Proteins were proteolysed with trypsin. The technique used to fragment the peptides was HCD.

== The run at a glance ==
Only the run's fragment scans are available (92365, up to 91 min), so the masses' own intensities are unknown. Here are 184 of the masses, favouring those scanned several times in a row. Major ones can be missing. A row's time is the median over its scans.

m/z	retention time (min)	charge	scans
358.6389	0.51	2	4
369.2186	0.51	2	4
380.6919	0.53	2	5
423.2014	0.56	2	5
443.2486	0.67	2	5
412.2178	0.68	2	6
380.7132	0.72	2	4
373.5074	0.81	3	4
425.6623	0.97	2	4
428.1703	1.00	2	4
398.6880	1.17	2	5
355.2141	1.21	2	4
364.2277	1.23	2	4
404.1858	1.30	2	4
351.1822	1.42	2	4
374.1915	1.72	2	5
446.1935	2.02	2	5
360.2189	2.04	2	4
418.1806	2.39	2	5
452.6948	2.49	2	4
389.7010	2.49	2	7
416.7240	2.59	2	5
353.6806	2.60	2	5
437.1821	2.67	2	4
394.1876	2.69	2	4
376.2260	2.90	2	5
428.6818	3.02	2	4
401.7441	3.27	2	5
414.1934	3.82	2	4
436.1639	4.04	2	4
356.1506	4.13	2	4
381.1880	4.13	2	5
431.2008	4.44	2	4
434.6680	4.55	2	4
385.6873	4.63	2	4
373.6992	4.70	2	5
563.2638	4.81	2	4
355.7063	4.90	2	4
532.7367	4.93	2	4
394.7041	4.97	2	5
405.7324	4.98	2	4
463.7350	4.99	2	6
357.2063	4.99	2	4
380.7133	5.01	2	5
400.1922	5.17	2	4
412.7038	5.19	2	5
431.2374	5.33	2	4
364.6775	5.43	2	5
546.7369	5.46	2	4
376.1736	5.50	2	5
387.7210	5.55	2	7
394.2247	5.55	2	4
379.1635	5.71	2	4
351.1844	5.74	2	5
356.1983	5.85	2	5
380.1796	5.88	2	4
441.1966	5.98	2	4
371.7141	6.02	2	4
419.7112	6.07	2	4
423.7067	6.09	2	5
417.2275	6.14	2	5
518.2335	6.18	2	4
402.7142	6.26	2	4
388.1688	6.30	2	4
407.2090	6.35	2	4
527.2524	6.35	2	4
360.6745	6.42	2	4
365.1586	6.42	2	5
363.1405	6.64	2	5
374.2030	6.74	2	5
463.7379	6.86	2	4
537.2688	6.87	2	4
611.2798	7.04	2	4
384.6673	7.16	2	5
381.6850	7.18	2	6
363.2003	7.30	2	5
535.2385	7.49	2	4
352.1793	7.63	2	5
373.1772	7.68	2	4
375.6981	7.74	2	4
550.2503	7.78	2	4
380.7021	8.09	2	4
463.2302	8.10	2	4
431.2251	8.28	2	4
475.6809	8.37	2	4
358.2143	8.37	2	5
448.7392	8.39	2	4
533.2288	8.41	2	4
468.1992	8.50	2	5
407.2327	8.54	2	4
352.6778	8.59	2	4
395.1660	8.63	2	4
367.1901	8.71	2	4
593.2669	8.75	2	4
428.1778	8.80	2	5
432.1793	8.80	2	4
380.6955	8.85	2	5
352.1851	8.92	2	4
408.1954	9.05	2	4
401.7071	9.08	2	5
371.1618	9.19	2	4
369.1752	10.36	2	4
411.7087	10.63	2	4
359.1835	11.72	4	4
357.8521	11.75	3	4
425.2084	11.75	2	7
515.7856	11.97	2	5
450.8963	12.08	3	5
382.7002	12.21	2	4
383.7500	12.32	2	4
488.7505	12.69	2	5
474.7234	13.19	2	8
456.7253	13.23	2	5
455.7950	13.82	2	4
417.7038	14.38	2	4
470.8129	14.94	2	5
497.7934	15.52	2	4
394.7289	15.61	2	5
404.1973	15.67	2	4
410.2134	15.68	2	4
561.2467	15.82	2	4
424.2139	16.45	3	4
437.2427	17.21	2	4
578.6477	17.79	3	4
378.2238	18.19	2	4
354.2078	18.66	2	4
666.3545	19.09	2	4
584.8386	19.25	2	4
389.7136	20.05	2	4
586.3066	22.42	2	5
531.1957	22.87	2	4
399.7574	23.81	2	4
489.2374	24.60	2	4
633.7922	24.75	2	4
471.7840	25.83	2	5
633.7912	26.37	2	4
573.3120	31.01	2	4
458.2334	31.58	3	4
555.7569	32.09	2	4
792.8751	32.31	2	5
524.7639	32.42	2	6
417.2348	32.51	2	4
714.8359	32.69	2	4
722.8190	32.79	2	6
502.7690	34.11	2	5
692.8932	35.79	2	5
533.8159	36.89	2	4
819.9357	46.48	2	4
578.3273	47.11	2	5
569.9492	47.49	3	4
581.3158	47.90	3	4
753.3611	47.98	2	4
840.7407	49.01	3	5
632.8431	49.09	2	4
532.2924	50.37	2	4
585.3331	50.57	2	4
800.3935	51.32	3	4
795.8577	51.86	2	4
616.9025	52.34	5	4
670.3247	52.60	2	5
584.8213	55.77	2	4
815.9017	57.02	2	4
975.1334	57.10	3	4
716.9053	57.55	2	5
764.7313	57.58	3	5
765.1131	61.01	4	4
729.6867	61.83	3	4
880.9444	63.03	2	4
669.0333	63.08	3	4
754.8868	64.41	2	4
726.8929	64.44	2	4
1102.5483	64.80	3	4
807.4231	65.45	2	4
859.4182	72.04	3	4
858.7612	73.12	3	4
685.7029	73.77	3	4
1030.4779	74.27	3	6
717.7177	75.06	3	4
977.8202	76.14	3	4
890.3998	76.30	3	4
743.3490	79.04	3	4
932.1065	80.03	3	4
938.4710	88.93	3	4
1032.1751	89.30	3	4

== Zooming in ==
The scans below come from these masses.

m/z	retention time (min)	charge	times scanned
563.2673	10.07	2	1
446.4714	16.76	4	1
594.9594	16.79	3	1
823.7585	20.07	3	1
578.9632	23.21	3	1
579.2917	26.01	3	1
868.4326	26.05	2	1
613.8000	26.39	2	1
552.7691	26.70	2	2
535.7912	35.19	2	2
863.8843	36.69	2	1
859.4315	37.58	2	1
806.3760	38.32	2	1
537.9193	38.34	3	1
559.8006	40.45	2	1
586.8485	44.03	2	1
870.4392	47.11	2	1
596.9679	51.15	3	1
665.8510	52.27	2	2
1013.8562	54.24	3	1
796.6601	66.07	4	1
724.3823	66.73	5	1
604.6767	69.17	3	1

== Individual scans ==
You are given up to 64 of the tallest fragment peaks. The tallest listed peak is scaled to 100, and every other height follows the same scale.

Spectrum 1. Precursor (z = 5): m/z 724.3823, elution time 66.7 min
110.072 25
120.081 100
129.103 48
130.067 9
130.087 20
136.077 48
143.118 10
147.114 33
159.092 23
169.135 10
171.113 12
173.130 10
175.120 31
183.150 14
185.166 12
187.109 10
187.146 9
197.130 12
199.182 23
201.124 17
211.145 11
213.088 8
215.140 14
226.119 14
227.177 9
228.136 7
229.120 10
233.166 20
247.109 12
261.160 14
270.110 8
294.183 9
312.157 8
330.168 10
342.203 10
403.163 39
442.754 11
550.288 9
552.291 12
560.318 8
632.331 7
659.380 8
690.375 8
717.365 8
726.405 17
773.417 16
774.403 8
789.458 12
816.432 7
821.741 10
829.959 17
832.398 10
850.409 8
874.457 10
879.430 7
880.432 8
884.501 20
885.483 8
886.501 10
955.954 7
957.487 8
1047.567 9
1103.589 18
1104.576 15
Interpreted peaks: 175.120 -> y1 +R, 560.318 -> y5, 659.380 -> y6 +V, 884.501 -> y8 +PQ, 442.754 -> y8++, 717.365 -> b14++, 955.954 -> b18++, 215.140 -> a2, 294.183 -> int(PVP), 110.072 -> immonium H, 120.081 -> immonium F
Best hit: LEGHFGSLADVHGLFDTNAKPIAFPVPQVISANR, 0.60; or ITDPTVQSDMKLWPFKVITGPDDKPMIGVNFK, 0.15
Different peptides fit this precursor.

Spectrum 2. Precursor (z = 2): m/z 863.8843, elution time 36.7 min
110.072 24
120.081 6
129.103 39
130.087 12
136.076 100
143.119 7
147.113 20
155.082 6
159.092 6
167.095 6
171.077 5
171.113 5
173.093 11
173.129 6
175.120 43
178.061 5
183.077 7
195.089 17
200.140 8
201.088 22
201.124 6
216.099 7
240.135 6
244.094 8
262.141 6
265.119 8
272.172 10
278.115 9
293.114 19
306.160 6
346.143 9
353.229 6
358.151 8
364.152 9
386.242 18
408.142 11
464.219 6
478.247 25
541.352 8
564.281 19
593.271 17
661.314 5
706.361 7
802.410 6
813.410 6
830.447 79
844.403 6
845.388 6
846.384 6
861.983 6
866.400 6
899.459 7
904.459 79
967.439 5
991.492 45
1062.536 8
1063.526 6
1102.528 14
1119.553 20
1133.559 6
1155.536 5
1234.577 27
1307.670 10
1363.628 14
Interpreted peaks: 175.120 -> y1 +R, 306.160 -> y2 +M, 478.247 -> y4 +AT, 593.271 -> y5 +D, 706.361 -> y6 +I, 904.459 -> y8 +PT, 991.492 -> y9 +S, 1119.553 -> y10 +Q, 1234.577 -> y11 +D, 1363.628 -> y12 +E, 201.088 -> b2 +EA, 364.152 -> b3 +Y, 1102.528 -> y10-NH3, 183.077 -> b2-H2O, 346.143 -> b3-H2O, 173.093 -> a2, 216.099 -> int(QS), 244.094 -> int(DQ), 265.119 -> int(YE-CO), 293.114 -> int(YE), 408.142 -> int(YED), 136.076 -> immonium Y
Best hit: EAYEDQSPTIDATMR, 0.99

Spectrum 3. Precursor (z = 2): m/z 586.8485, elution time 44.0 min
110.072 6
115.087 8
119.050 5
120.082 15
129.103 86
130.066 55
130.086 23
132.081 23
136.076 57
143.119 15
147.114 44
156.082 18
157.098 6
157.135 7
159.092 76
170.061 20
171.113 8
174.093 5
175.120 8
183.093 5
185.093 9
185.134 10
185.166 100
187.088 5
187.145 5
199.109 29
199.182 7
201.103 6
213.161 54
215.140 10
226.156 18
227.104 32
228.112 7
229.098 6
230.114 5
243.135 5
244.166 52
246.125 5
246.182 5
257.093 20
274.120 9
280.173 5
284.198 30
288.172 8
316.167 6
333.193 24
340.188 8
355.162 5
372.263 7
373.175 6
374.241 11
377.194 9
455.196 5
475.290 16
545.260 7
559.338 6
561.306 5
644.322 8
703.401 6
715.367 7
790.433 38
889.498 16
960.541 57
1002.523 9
Interpreted peaks: 147.114 -> y1 +K, 246.182 -> y2 +V, 374.241 -> y4 +GA, 475.290 -> y5 +T, 703.401 -> y7 +DI, 790.433 -> y8 +S, 889.498 -> y9 +V, 960.541 -> y10 +A, 213.161 -> b2 +VI, 284.198 -> b3 +A, 129.103 -> y1-H2O, 130.086 -> y1-NH3, 185.166 -> a2, 230.114 -> int(TGA), 373.175 -> int(AVSD)
Best hit: VIAVSDITGAVK, 0.99

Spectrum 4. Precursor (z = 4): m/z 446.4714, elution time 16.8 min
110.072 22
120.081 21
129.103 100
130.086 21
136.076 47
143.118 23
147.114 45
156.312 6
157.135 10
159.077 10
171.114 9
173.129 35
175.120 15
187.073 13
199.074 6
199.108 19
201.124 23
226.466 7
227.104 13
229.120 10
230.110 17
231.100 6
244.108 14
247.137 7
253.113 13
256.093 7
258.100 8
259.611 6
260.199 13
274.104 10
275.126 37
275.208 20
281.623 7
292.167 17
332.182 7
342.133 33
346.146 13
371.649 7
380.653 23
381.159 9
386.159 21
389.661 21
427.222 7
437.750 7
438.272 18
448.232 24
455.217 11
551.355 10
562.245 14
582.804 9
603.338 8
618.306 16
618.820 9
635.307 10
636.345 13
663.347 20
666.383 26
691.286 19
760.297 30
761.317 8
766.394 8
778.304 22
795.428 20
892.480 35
Interpreted peaks: 147.114 -> y1 +K, 275.208 -> y2 +K, 438.272 -> y3 +Y, 551.355 -> y4 +I, 666.383 -> y5 +D, 795.428 -> y6 +E, 892.480 -> y7 +P, 275.126 -> b2 +HH, 253.113 -> b4++ +ET, 562.245 -> b5 +G, 281.623 -> b5++, 691.286 -> b6 +E, 346.146 -> b6++, 231.100 -> b6+++, 778.304 -> b7 +S, 389.661 -> b7++, 129.103 -> y1-H2O, 130.086 -> y1-NH3, 386.159 -> b3-H2O, 244.108 -> b4-H2O++, 760.297 -> b7-H2O, 380.653 -> b7-H2O++, 159.077 -> int(TG), 173.129 -> int(SL-CO), 187.073 -> int(GE), 199.108 -> int(PE-CO), 201.124 -> int(SL), 227.104 -> int(PE), 229.120 -> int(DI), 256.093 -> int(GES-H2O), 274.104 -> int(GES), 292.167 -> int(YK), 342.133 -> int(PED), 427.222 -> int(ESLP), 455.217 -> int(LPED), 110.072 -> immonium H, 136.076 -> immonium Y
Best hit: HHETGESLPEDIYKK, 0.99

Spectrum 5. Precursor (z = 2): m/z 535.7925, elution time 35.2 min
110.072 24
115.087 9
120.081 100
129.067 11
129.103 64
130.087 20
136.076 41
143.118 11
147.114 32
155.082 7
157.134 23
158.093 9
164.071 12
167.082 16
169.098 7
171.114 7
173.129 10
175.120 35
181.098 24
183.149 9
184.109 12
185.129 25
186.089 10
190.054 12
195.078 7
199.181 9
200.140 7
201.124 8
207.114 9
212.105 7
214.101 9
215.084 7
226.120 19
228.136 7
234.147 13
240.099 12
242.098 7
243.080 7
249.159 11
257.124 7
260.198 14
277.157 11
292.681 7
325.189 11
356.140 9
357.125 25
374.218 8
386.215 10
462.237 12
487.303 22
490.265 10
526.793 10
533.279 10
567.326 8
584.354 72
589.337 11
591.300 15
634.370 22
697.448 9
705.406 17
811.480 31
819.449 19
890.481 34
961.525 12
Interpreted peaks: 175.120 -> y1 +R, 487.303 -> y4 +ALQ, 584.354 -> y5 +P, 292.681 -> y5++, 697.448 -> y6 +L, 811.480 -> y7 +N, 158.093 -> y1-NH3, 567.326 -> y5-NH3, 242.098 -> b2-H2O, 243.080 -> b2-NH3, 356.140 -> b3-H2O, 357.125 -> b3-NH3, 526.793 -> precursor-H2O++, 325.189 -> int(NLP)
Best hit: QMNLPALQR, 0.99

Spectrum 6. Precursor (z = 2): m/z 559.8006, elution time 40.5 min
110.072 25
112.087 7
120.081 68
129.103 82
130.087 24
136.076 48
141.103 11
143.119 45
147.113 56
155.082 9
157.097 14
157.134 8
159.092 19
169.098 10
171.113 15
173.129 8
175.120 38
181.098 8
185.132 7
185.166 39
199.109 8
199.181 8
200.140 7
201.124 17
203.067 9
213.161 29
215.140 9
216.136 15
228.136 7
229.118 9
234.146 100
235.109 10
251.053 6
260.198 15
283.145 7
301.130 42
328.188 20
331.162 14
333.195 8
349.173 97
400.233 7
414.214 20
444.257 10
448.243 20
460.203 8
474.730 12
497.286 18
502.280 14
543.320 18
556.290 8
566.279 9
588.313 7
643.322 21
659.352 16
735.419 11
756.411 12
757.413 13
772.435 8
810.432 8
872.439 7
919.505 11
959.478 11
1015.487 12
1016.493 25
Interpreted peaks: 175.120 -> y1 +R, 588.313 -> y5, 659.352 -> y6 +A, 772.435 -> y7 +L, 919.505 -> y8 +F, 112.087 -> immonium R-NH3, 120.081 -> immonium F
Best hit: QAFLAELGNR, 0.75

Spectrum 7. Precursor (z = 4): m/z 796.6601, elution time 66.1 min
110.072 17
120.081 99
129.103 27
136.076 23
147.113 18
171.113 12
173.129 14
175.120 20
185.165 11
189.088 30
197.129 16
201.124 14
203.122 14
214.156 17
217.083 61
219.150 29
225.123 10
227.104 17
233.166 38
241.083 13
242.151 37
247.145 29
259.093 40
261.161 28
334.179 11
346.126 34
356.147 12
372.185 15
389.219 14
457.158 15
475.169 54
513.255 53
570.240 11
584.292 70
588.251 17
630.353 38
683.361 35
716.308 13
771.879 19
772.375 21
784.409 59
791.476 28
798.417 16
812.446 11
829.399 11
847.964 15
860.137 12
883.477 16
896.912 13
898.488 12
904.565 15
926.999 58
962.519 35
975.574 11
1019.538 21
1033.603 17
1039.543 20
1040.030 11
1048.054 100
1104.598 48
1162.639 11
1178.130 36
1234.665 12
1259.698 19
Interpreted peaks: 175.120 -> y1 +R, 513.255 -> y5, 584.292 -> y6 +A, 683.361 -> y7 +V, 784.409 -> y8 +T, 883.477 -> y9 +V, 812.446 -> y16++, 847.964 -> y17++ +A, 898.488 -> y18++ +T, 926.999 -> y19++ +G, 962.519 -> y20++ +A, 1019.538 -> y21++ +N, 1048.054 -> y22++ +G, 1104.598 -> y23++ +L, 1178.130 -> y24++ +F, 1234.665 -> y25++ +L, 217.083 -> b2 +SE, 346.126 -> b3 +E, 475.169 -> b4 +E, 588.251 -> b5 +I, 716.308 -> b6 +Q, 829.399 -> b7 +L, 1039.543 -> y22-NH3++, 457.158 -> b4-H2O, 570.240 -> b5-H2O, 189.088 -> a2, 171.113 -> int(LG), 173.129 -> int(VT-CO), 201.124 -> int(VT), 214.156 -> int(IQ-CO), 233.166 -> int(LF-CO), 241.083 -> int(EE-H2O), 242.151 -> int(IQ), 259.093 -> int(EE), 261.161 -> int(LF), 389.219 -> int(QLF), 110.072 -> immonium H, 120.081 -> immonium F
Best hit: SEEEIQLFLGNAGTAMRPLTAAVTVAGGHSR, 0.99
Probable co-eluting peptide: VFSPEEISAM[+15.9949]ILIK (2+), giving 147.113 -> y1, 247.145 -> b2, 334.179 -> b3, 791.476 -> y7, 1033.603 -> y9, 1162.639 -> y10, 1259.698 -> y11

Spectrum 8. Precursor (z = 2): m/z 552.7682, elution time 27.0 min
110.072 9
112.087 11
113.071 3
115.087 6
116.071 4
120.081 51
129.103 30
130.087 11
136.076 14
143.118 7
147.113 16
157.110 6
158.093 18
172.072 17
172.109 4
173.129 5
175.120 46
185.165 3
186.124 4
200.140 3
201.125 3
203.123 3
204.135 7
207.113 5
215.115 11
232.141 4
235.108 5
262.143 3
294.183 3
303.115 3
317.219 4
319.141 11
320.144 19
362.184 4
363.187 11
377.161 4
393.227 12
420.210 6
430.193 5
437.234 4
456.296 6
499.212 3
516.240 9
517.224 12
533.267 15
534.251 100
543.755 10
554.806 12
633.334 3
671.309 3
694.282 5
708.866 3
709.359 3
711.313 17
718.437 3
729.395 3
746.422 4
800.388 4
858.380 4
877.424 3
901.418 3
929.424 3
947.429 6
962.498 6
Interpreted peaks: 175.120 -> y1 +R, 393.227 -> y3 +FA, 671.309 -> y5 +YD, 947.429 -> y7 +FE, 711.313 -> b5, 858.380 -> b6 +F, 929.424 -> b7 +A, 157.110 -> y1-H2O, 158.093 -> y1-NH3, 694.282 -> b5-NH3, 901.418 -> a7, 543.755 -> precursor-NH3++, 112.087 -> immonium R-NH3, 120.081 -> immonium F, 136.076 -> immonium Y
Best hit: RFEYDFAR picked at isotope +1, 0.95

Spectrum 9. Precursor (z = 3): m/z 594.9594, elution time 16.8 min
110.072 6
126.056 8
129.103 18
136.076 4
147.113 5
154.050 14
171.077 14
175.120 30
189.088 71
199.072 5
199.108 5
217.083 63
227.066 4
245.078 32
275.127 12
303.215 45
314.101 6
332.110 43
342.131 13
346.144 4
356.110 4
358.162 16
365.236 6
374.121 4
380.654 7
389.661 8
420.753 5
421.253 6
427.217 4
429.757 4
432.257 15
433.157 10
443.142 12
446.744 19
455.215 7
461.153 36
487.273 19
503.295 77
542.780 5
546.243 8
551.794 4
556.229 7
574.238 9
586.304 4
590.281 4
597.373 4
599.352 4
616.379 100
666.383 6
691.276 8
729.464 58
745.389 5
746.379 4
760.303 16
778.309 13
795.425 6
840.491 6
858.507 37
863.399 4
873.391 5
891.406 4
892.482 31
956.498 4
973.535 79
The same neutral mass as scan 4, at another charge and at about the same time. Shared peaks include scan 4's b6, b6++, b7, b7++, y1, y5, y6 and y7.
Interpreted peaks: 147.113 -> y1 +K, 666.383 -> y5, 795.425 -> y6 +E, 892.482 -> y7 +P, 446.744 -> y7++, 275.127 -> b2 +HH, 691.276 -> b6, 346.144 -> b6++, 778.309 -> b7 +S, 389.661 -> b7++, 891.406 -> b8 +L, 129.103 -> y1-H2O, 760.303 -> b7-H2O, 380.654 -> b7-H2O++, 873.391 -> b8-H2O, 863.399 -> a8, 110.072 -> immonium H, 136.076 -> immonium Y
Best hit: HHETGESLPEDIYKK, 0.90

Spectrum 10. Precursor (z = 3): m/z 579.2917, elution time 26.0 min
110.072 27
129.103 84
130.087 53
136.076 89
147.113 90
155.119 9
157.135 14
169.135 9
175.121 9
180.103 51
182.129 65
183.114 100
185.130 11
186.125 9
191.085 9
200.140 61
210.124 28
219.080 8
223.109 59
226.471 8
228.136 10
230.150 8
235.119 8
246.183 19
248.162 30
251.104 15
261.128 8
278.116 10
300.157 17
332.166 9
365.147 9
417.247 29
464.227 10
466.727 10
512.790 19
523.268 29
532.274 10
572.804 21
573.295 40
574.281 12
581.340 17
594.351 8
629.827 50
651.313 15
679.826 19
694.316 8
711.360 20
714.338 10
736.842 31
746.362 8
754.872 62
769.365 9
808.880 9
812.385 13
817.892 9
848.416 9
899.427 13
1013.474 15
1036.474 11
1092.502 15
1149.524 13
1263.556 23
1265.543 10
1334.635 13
Interpreted peaks: 147.113 -> y1 +K, 246.183 -> y2 +V, 417.247 -> y4 +GN, 532.274 -> y5 +N[+0.9840], 466.727 -> y8++ +RDE, 523.268 -> y9++ +I, 572.804 -> y10++ +V, 629.827 -> y11++ +N, 711.360 -> y12++ +Y, 754.872 -> y13++ +S, 228.136 -> b2 +QV, 129.103 -> y1-H2O, 130.087 -> y1-NH3, 746.362 -> y13-NH3++, 210.124 -> b2-H2O, 651.313 -> b11-H2O++, 679.826 -> b12-H2O++, 736.842 -> b13-H2O++, 200.140 -> a2, 573.295 -> precursor-H2O+++, 223.109 -> int(SY-CO), 251.104 -> int(SY), 278.116 -> int(YN), 365.147 -> int(SYN), 136.076 -> immonium Y
Best hit: QVSYNVIRDEN[+0.9840]GNVK, 0.98

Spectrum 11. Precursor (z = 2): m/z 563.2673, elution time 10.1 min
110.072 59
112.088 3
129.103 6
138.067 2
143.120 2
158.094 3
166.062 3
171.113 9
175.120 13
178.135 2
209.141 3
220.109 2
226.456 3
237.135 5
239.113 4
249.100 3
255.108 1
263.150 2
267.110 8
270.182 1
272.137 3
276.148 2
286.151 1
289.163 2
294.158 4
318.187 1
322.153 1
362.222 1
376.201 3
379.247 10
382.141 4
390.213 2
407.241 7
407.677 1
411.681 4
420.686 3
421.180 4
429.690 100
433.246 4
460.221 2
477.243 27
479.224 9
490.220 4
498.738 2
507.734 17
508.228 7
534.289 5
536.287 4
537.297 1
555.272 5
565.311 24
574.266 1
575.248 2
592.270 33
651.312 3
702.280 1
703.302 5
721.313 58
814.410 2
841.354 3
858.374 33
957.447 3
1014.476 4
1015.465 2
Interpreted peaks: 175.120 -> y1 +R, 498.738 -> y8++, 286.151 -> b2 +ER, 460.221 -> b4 +SS, 721.313 -> b6 +FN, 158.094 -> y1-NH3, 112.088 -> immonium R-NH3
Best hit: ERSSFNTER, 0.35

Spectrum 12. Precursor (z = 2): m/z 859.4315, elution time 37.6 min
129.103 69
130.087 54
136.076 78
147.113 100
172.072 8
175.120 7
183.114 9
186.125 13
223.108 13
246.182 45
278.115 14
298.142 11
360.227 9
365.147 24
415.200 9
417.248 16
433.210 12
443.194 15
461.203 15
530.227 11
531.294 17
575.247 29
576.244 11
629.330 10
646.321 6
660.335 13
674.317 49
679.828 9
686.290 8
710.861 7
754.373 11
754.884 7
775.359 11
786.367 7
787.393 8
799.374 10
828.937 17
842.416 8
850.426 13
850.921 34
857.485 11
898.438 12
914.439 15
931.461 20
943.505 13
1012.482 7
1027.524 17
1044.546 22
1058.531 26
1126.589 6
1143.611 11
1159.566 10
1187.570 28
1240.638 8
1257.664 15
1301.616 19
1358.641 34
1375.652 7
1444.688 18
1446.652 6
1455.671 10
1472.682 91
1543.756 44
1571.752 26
Against scan 10, this peptide measures about 18.00 Da lighter. Shared peaks include scan 10's y1, y2 and y4.
Interpreted peaks: 147.113 -> y1 +K, 246.182 -> y2 +V, 360.227 -> y3 +N, 417.248 -> y4 +G, 531.294 -> y5 +N, 660.335 -> y6 +E, 775.359 -> y7 +D, 931.461 -> y8 +R, 1044.546 -> y9 +I, 1143.611 -> y10 +V, 1257.664 -> y11 +N, 629.330 -> y11++, 710.861 -> y12++ +Y, 754.373 -> y13++ +S, 298.142 -> b3 +[-17.0265]-QVS, 461.203 -> b4 +Y, 575.247 -> b5 +N, 674.317 -> b6 +V, 787.393 -> b7 +I, 943.505 -> b8 +R, 1058.531 -> b9 +D, 1187.570 -> b10 +E, 1301.616 -> b11 +N, 1358.641 -> b12 +G, 679.828 -> b12++, 1472.682 -> b13 +N, 1571.752 -> b14 +V, 786.367 -> b14++, 129.103 -> y1-H2O, 130.087 -> y1-NH3, 914.439 -> y8-NH3, 1027.524 -> y9-NH3, 1126.589 -> y10-NH3, 1240.638 -> y11-NH3, 443.194 -> b4-H2O, 1455.671 -> b13-NH3, 183.114 -> a2, 433.210 -> a4, 646.321 -> a6, 1444.688 -> a13, 1543.756 -> a14, 850.426 -> precursor-H2O++, 850.921 -> precursor-NH3++, 172.072 -> int(NG), 278.115 -> int(YN), 365.147 -> int(SYN), 136.076 -> immonium Y
Best hit: [-17.0265]-QVSYNVIRDENGNVK, 0.99

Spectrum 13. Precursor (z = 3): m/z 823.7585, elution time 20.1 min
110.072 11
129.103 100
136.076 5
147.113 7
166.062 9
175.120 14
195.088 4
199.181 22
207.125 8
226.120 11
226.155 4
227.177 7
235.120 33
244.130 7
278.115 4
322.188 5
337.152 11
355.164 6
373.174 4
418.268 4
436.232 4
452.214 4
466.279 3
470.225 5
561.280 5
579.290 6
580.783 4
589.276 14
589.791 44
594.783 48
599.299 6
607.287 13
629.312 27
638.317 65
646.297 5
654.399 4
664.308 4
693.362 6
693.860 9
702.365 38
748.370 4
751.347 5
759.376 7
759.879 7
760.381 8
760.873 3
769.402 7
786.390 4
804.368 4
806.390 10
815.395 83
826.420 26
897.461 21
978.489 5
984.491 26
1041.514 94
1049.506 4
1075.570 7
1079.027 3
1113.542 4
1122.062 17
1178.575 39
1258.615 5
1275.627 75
Interpreted peaks: 147.113 -> y1 +K, 418.268 -> y4 +ASI, 654.399 -> y6 +HV, 978.489 -> y17++, 1122.062 -> y20++ +SSI, 748.370 -> y20+++, 1178.575 -> y21++ +I, 227.177 -> b2 +II, 786.390 -> b14++, 129.103 -> y1-H2O, 1113.542 -> y20-NH3++, 199.181 -> a2, 110.072 -> immonium H
Best hit: IISSIEQKEESRGNEDHVASIK, 0.90
Probable co-eluting peptide: EDKPHGSAGGLYNFR (2+), giving 175.120 -> y1, 322.188 -> y2, 373.174 -> b3, 436.232 -> y3, 470.225 -> b4, 599.299 -> y4, 607.287 -> b5, 664.308 -> b6, 769.402 -> y6, 826.420 -> y7, 897.461 -> y8, 984.491 -> y9, 1041.514 -> y10, 1049.506 -> b11, 1275.627 -> y12

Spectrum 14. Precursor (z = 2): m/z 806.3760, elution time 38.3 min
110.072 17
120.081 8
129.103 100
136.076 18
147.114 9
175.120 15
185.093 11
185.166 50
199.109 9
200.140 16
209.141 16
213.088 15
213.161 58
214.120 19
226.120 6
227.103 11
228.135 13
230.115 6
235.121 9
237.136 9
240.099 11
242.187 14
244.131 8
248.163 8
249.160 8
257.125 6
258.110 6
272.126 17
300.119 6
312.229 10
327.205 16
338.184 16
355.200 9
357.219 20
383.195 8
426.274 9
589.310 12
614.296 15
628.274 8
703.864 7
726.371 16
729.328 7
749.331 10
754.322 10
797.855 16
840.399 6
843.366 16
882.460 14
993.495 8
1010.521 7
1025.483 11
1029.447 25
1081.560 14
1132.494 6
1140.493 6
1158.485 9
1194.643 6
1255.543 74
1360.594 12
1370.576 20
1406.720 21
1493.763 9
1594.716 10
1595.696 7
Interpreted peaks: 175.120 -> y1 +R, 338.184 -> y2 +Y, 614.296 -> y4 +FE, 729.328 -> y5 +D, 843.366 -> y6 +N, 1029.447 -> y7 +W, 1158.485 -> y8 +E, 1255.543 -> y9 +P, 628.274 -> y9++, 1370.576 -> y10 +D, 242.187 -> b2 +LK, 357.219 -> b3 +D, 120.081 -> immonium F, 136.076 -> immonium Y
Best hit: LKDPEWNDFEYR, 0.99

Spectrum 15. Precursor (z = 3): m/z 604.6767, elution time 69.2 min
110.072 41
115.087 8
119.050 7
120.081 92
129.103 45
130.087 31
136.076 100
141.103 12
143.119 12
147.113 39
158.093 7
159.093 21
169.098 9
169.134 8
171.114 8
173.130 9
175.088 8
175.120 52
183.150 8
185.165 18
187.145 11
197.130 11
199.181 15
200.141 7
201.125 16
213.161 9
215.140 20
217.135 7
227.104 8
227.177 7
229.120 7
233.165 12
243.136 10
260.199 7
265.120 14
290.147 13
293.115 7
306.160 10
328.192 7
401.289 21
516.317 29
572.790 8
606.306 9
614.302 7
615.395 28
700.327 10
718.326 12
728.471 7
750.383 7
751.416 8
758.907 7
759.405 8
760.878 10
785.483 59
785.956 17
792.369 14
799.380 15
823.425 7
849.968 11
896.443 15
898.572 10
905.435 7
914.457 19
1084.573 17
Interpreted peaks: 175.120 -> y1 +R, 401.289 -> y3 +LL, 516.317 -> y4 +D, 615.395 -> y5 +V, 728.471 -> y6 +L, 785.483 -> y7 +G, 898.572 -> y8 +L, 849.968 -> y15++, 243.136 -> b2 +LE, 700.327 -> b6, 914.457 -> b8 +IT, 1084.573 -> b10 +LG, 158.093 -> y1-NH3, 896.443 -> b8-H2O, 215.140 -> a2
Best hit: LEGERDITLGLVDLLR, 0.75

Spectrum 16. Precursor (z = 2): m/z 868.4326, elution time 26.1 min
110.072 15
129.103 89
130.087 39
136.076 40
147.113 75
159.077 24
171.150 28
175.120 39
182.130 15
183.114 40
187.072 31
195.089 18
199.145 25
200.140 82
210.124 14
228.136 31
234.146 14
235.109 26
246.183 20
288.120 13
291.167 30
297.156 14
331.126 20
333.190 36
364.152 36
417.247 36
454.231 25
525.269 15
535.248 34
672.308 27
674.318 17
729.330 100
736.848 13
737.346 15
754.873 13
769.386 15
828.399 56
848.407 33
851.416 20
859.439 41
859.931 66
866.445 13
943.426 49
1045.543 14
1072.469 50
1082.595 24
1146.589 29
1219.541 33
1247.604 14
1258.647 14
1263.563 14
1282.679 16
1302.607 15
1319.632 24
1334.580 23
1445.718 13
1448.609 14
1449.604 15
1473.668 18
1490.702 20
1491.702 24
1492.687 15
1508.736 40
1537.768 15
Same neutral mass as scan 10, at another charge and at about the same time. Recurring here: that scan's b2, y1, y2, y4 and y13++.
Interpreted peaks: 147.113 -> y1 +K, 246.183 -> y2 +V, 417.247 -> y4 +GN, 1045.543 -> y9, 1258.647 -> y11 +NV, 1508.736 -> y13 +SY, 754.873 -> y13++, 228.136 -> b2 +QV, 1319.632 -> b11, 1490.702 -> b13 +GN, 129.103 -> y1-H2O, 130.087 -> y1-NH3, 1491.702 -> y13-NH3, 210.124 -> b2-H2O, 297.156 -> b3-H2O, 674.318 -> b6-NH3, 1302.607 -> b11-NH3, 1473.668 -> b13-NH3, 736.848 -> b13-H2O++, 737.346 -> b13-NH3++, 200.140 -> a2, 859.439 -> precursor-H2O++, 859.931 -> precursor-NH3++, 136.076 -> immonium Y
Best hit: QVSYNVIRDEN[+0.9840]GNVK, 0.85

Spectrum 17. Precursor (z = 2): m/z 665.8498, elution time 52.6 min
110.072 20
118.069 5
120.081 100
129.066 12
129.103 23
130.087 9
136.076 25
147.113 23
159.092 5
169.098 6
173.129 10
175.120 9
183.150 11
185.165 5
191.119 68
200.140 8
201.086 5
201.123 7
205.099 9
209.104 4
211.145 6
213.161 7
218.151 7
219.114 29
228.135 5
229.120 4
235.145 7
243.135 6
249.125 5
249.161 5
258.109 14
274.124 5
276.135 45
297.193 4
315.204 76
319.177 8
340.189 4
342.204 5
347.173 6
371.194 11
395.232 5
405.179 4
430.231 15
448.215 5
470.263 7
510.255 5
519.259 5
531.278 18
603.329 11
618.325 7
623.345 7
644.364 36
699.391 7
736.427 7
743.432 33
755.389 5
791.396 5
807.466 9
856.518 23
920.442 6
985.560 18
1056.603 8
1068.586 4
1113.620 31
Interpreted peaks: 147.113 -> y1 +K, 791.396 -> y7, 920.442 -> y8 +E, 201.123 -> b2 +TV, 129.103 -> y1-H2O, 130.087 -> y1-NH3, 173.129 -> a2
Best hit: TVPLEIMVDGEK, 0.75
Probable co-eluting peptide: AFGAELVLTDPAK (2+), giving 218.151 -> y2, 219.114 -> b2, 276.135 -> b3, 315.204 -> y3, 347.173 -> b4, 430.231 -> y4, 531.278 -> y5, 644.364 -> y6, 743.432 -> y7, 856.518 -> y8, 985.560 -> y9, 1113.620 -> y11

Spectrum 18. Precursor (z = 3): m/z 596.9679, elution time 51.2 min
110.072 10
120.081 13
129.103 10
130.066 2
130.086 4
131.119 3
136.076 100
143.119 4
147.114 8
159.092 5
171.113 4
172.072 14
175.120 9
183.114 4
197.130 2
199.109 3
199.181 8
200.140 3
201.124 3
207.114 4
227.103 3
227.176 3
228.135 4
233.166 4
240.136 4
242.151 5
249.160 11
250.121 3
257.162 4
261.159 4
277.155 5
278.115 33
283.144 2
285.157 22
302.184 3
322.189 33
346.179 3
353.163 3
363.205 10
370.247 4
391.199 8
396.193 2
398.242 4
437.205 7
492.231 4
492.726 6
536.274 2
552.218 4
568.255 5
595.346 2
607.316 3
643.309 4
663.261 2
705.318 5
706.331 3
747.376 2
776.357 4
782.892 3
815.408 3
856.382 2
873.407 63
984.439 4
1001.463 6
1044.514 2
Interpreted peaks: 175.120 -> y1 +R, 322.189 -> y2 +F, 568.255 -> y4 +MD, 705.318 -> y5 +H, 353.163 -> y5++, 776.357 -> y6 +A, 873.407 -> y7 +P, 437.205 -> y7++, 1001.463 -> y8 +Q, 643.309 -> y11++ +GNL, 278.115 -> b3 +GGY, 391.199 -> b4 +L, 856.382 -> y7-NH3, 984.439 -> y8-NH3, 492.231 -> y8-H2O++, 492.726 -> y8-NH3++, 250.121 -> a3, 363.205 -> a4, 143.119 -> int(IG-CO), 171.113 -> int(IG), 172.072 -> int(GN), 199.181 -> int(LI-CO), 200.140 -> int(NL-CO), 227.176 -> int(LI), 228.135 -> int(NL), 242.151 -> int(LQ), 249.160 -> int(YL-CO), 277.155 -> int(YL), 285.157 -> int(IGN), 398.242 -> int(LIGN), 110.072 -> immonium H, 120.081 -> immonium F, 136.076 -> immonium Y
Best hit: GGYLIGNLQPAHMDFR, 0.99

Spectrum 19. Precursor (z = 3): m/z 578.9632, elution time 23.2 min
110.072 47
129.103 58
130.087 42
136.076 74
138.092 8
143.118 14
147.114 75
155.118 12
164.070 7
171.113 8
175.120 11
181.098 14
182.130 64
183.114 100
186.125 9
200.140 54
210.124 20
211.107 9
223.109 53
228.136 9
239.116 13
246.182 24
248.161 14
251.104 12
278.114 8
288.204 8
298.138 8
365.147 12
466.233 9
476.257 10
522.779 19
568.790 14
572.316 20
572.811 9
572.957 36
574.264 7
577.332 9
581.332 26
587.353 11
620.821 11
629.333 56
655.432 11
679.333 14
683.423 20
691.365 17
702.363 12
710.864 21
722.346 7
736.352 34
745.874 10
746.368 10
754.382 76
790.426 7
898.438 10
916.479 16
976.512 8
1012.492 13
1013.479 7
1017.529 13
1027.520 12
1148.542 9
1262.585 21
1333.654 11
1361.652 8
Relative to scan 16, the neutral mass is about 0.98 Da lighter. Shared peaks include that scan's b2, y1 and y2. Shifted by that mass, divided by the ion's charge: that scan's y13++ to 754.382.
Interpreted peaks: 147.114 -> y1 +K, 246.182 -> y2 +V, 466.233 -> y8++, 522.779 -> y9++ +I, 572.316 -> y10++ +V, 629.333 -> y11++ +N, 710.864 -> y12++ +Y, 754.382 -> y13++ +S, 228.136 -> b2 +QV, 129.103 -> y1-H2O, 130.087 -> y1-NH3, 1027.520 -> y9-NH3, 620.821 -> y11-NH3++, 702.363 -> y12-NH3++, 745.874 -> y13-NH3++, 210.124 -> b2-H2O, 211.107 -> b2-NH3, 298.138 -> b3-NH3, 574.264 -> b5-H2O, 679.333 -> b12-H2O++, 736.352 -> b13-H2O++, 200.140 -> a2, 572.957 -> precursor-H2O+++, 223.109 -> int(SY-CO), 251.104 -> int(SY), 278.114 -> int(YN), 365.147 -> int(SYN), 136.076 -> immonium Y
Best hit: QVSYNVIRDENGNVK, 0.99

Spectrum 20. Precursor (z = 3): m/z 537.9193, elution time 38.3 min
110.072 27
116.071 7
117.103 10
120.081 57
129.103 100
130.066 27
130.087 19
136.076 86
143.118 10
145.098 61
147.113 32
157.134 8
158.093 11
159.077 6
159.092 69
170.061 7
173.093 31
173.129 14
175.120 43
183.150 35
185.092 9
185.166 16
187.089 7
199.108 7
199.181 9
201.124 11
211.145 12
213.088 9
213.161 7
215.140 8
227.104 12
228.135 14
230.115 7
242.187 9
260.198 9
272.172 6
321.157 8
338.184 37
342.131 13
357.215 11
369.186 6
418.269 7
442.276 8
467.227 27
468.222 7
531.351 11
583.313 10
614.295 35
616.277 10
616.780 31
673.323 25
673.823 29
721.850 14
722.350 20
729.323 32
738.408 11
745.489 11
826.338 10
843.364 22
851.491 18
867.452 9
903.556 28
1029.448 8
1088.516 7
Same neutral mass as scan 14, in a different charge state and at about the same time. Recurring here: that scan's b2, b3, y1, y2, y4, y5, y6 and y7.
Interpreted peaks: 175.120 -> y1 +R, 338.184 -> y2 +Y, 467.227 -> y3 +E, 614.295 -> y4 +F, 729.323 -> y5 +D, 843.364 -> y6 +N, 1029.448 -> y7 +W, 242.187 -> b2 +LK, 357.215 -> b3 +D, 583.313 -> b5 +PE, 158.093 -> y1-NH3, 321.157 -> y2-NH3, 826.338 -> y6-NH3, 342.131 -> int(DPE), 120.081 -> immonium F, 136.076 -> immonium Y, 159.092 -> immonium W
Best hit: LKDPEWNDFEYR, 0.99
Probable co-eluting peptide: TAGTTILSAIK (2+), giving 147.113 -> y1, 173.093 -> b2, 230.115 -> b3, 260.198 -> y2, 418.269 -> y4, 531.351 -> y5, 745.489 -> y7, 903.556 -> y9

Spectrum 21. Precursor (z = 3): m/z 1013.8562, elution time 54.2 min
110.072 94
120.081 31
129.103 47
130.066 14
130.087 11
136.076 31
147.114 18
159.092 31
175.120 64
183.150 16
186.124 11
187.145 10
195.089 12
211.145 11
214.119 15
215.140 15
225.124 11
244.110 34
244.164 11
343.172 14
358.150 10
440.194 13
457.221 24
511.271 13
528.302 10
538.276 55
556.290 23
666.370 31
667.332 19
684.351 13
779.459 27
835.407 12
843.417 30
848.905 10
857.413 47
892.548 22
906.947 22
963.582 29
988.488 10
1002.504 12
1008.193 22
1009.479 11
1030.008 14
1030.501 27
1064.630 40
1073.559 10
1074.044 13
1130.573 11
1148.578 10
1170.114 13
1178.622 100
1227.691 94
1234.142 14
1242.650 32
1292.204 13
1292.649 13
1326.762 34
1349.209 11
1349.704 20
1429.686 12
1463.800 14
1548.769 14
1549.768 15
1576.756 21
Interpreted peaks: -
Best hit: no confident match

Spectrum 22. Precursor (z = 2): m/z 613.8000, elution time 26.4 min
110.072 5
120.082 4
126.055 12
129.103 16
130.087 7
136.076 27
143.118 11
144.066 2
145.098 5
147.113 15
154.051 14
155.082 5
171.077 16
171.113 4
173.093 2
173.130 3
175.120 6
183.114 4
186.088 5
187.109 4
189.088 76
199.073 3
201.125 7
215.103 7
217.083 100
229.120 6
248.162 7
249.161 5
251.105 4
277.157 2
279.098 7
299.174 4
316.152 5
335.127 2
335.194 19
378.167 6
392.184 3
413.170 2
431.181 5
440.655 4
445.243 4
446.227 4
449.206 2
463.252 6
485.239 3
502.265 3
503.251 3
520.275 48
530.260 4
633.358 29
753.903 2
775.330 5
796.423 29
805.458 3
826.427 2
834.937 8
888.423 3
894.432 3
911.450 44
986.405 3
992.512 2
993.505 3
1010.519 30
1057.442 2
Interpreted peaks: 147.113 -> y1 +K, 248.162 -> y2 +T, 335.194 -> y3 +S, 463.252 -> y4 +Q, 520.275 -> y5 +G, 633.358 -> y6 +L, 796.423 -> y7 +Y, 911.450 -> y8 +D, 1010.519 -> y9 +V, 217.083 -> b2 +SE, 316.152 -> b3 +V, 431.181 -> b4 +D, 129.103 -> y1-H2O, 130.087 -> y1-NH3, 445.243 -> y4-H2O, 446.227 -> y4-NH3, 502.265 -> y5-H2O, 503.251 -> y5-NH3, 894.432 -> y8-NH3, 992.512 -> y9-H2O, 199.073 -> b2-H2O, 413.170 -> b4-H2O, 189.088 -> a2, 143.118 -> int(LG-CO), 171.113 -> int(LG), 186.088 -> int(GQ), 187.109 -> int(VD-CO), 201.125 -> int(EV-CO), 215.103 -> int(VD), 229.120 -> int(EV), 249.161 -> int(YL-CO), 251.105 -> int(DY-CO), 277.157 -> int(YL), 279.098 -> int(DY), 299.174 -> int(LGQ), 378.167 -> int(VDY), 392.184 -> int(DYL), 449.206 -> int(DYLG), 136.076 -> immonium Y
Best hit: SEVDYLGQSTK, 0.99

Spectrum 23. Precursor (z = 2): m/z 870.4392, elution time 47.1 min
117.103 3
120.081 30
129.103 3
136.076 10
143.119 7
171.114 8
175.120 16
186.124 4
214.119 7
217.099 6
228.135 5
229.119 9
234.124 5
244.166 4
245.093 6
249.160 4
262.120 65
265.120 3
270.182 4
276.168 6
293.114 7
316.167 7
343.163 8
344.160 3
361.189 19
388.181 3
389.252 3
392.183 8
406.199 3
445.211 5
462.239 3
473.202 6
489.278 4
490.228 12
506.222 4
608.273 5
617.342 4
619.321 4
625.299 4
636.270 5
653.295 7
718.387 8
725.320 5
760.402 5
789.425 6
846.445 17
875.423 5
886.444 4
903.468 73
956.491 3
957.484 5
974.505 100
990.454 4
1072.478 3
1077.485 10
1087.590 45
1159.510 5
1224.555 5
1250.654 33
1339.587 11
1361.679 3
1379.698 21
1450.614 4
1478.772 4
Interpreted peaks: 175.120 -> y1 +R, 489.278 -> y4 +NSI, 617.342 -> y5 +Q, 718.387 -> y6 +T, 789.425 -> y7 +A, 846.445 -> y8 +G, 903.468 -> y9 +G, 974.505 -> y10 +A, 1087.590 -> y11 +I, 1250.654 -> y12 +Y, 1379.698 -> y13 +E, 1478.772 -> y14 +V, 262.120 -> b2 +FN, 361.189 -> b3 +V, 490.228 -> b4 +E, 653.295 -> b5 +Y, 886.444 -> y9-NH3, 956.491 -> y10-H2O, 957.484 -> y10-NH3, 1361.679 -> y13-H2O, 245.093 -> b2-NH3, 344.160 -> b3-NH3, 473.202 -> b4-NH3, 636.270 -> b5-NH3, 234.124 -> a2, 462.239 -> a4, 625.299 -> a5, 186.124 -> int(NV-CO), 214.119 -> int(NV), 229.119 -> int(VE), 265.120 -> int(EY-CO), 293.114 -> int(EY), 343.163 -> int(NVE), 392.183 -> int(VEY), 406.199 -> int(EYI), 120.081 -> immonium F, 136.076 -> immonium Y
Best hit: FNVEYIAGGATQNSIR, 0.99
Probable co-eluting peptide: GLVQDFSDDQQDITR (2+), giving 171.114 -> b2, 270.182 -> b3, 276.168 -> y2, 389.252 -> y3, 760.402 -> y6, 875.423 -> y7, 990.454 -> y8, 1077.485 -> y9, 1224.555 -> y10, 1339.587 -> y11

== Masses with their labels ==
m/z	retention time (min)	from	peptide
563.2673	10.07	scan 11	ERSSFNTER (only a guess)
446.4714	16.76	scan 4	HHETGESLPEDIYKK
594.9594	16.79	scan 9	HHETGESLPEDIYKK
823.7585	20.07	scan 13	IISSIEQKEESRGNEDHVASIK
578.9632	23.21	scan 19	QVSYNVIRDENGNVK
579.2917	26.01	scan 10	QVSYNVIRDEN[+0.9840]GNVK
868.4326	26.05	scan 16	QVSYNVIRDEN[+0.9840]GNVK
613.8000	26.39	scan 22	SEVDYLGQSTK
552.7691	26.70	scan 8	RFEYDFAR picked at isotope +1
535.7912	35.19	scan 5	QMNLPALQR
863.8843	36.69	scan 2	EAYEDQSPTIDATMR
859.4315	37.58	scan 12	[-17.0265]-QVSYNVIRDENGNVK
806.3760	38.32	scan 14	LKDPEWNDFEYR
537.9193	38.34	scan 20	LKDPEWNDFEYR
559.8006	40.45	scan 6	QAFLAELGNR (uncertain)
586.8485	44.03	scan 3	VIAVSDITGAVK
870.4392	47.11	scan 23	FNVEYIAGGATQNSIR
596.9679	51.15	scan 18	GGYLIGNLQPAHMDFR
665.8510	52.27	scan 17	TVPLEIMVDGEK (uncertain)
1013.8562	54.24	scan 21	unknown
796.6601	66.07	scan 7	SEEEIQLFLGNAGTAMRPLTAAVTVAGGHSR
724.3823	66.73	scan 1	LEGHFGSLADVHGLFDTNAKPIAFPVPQVISANR (uncertain)
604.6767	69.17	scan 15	LEGERDITLGLVDLLR (uncertain)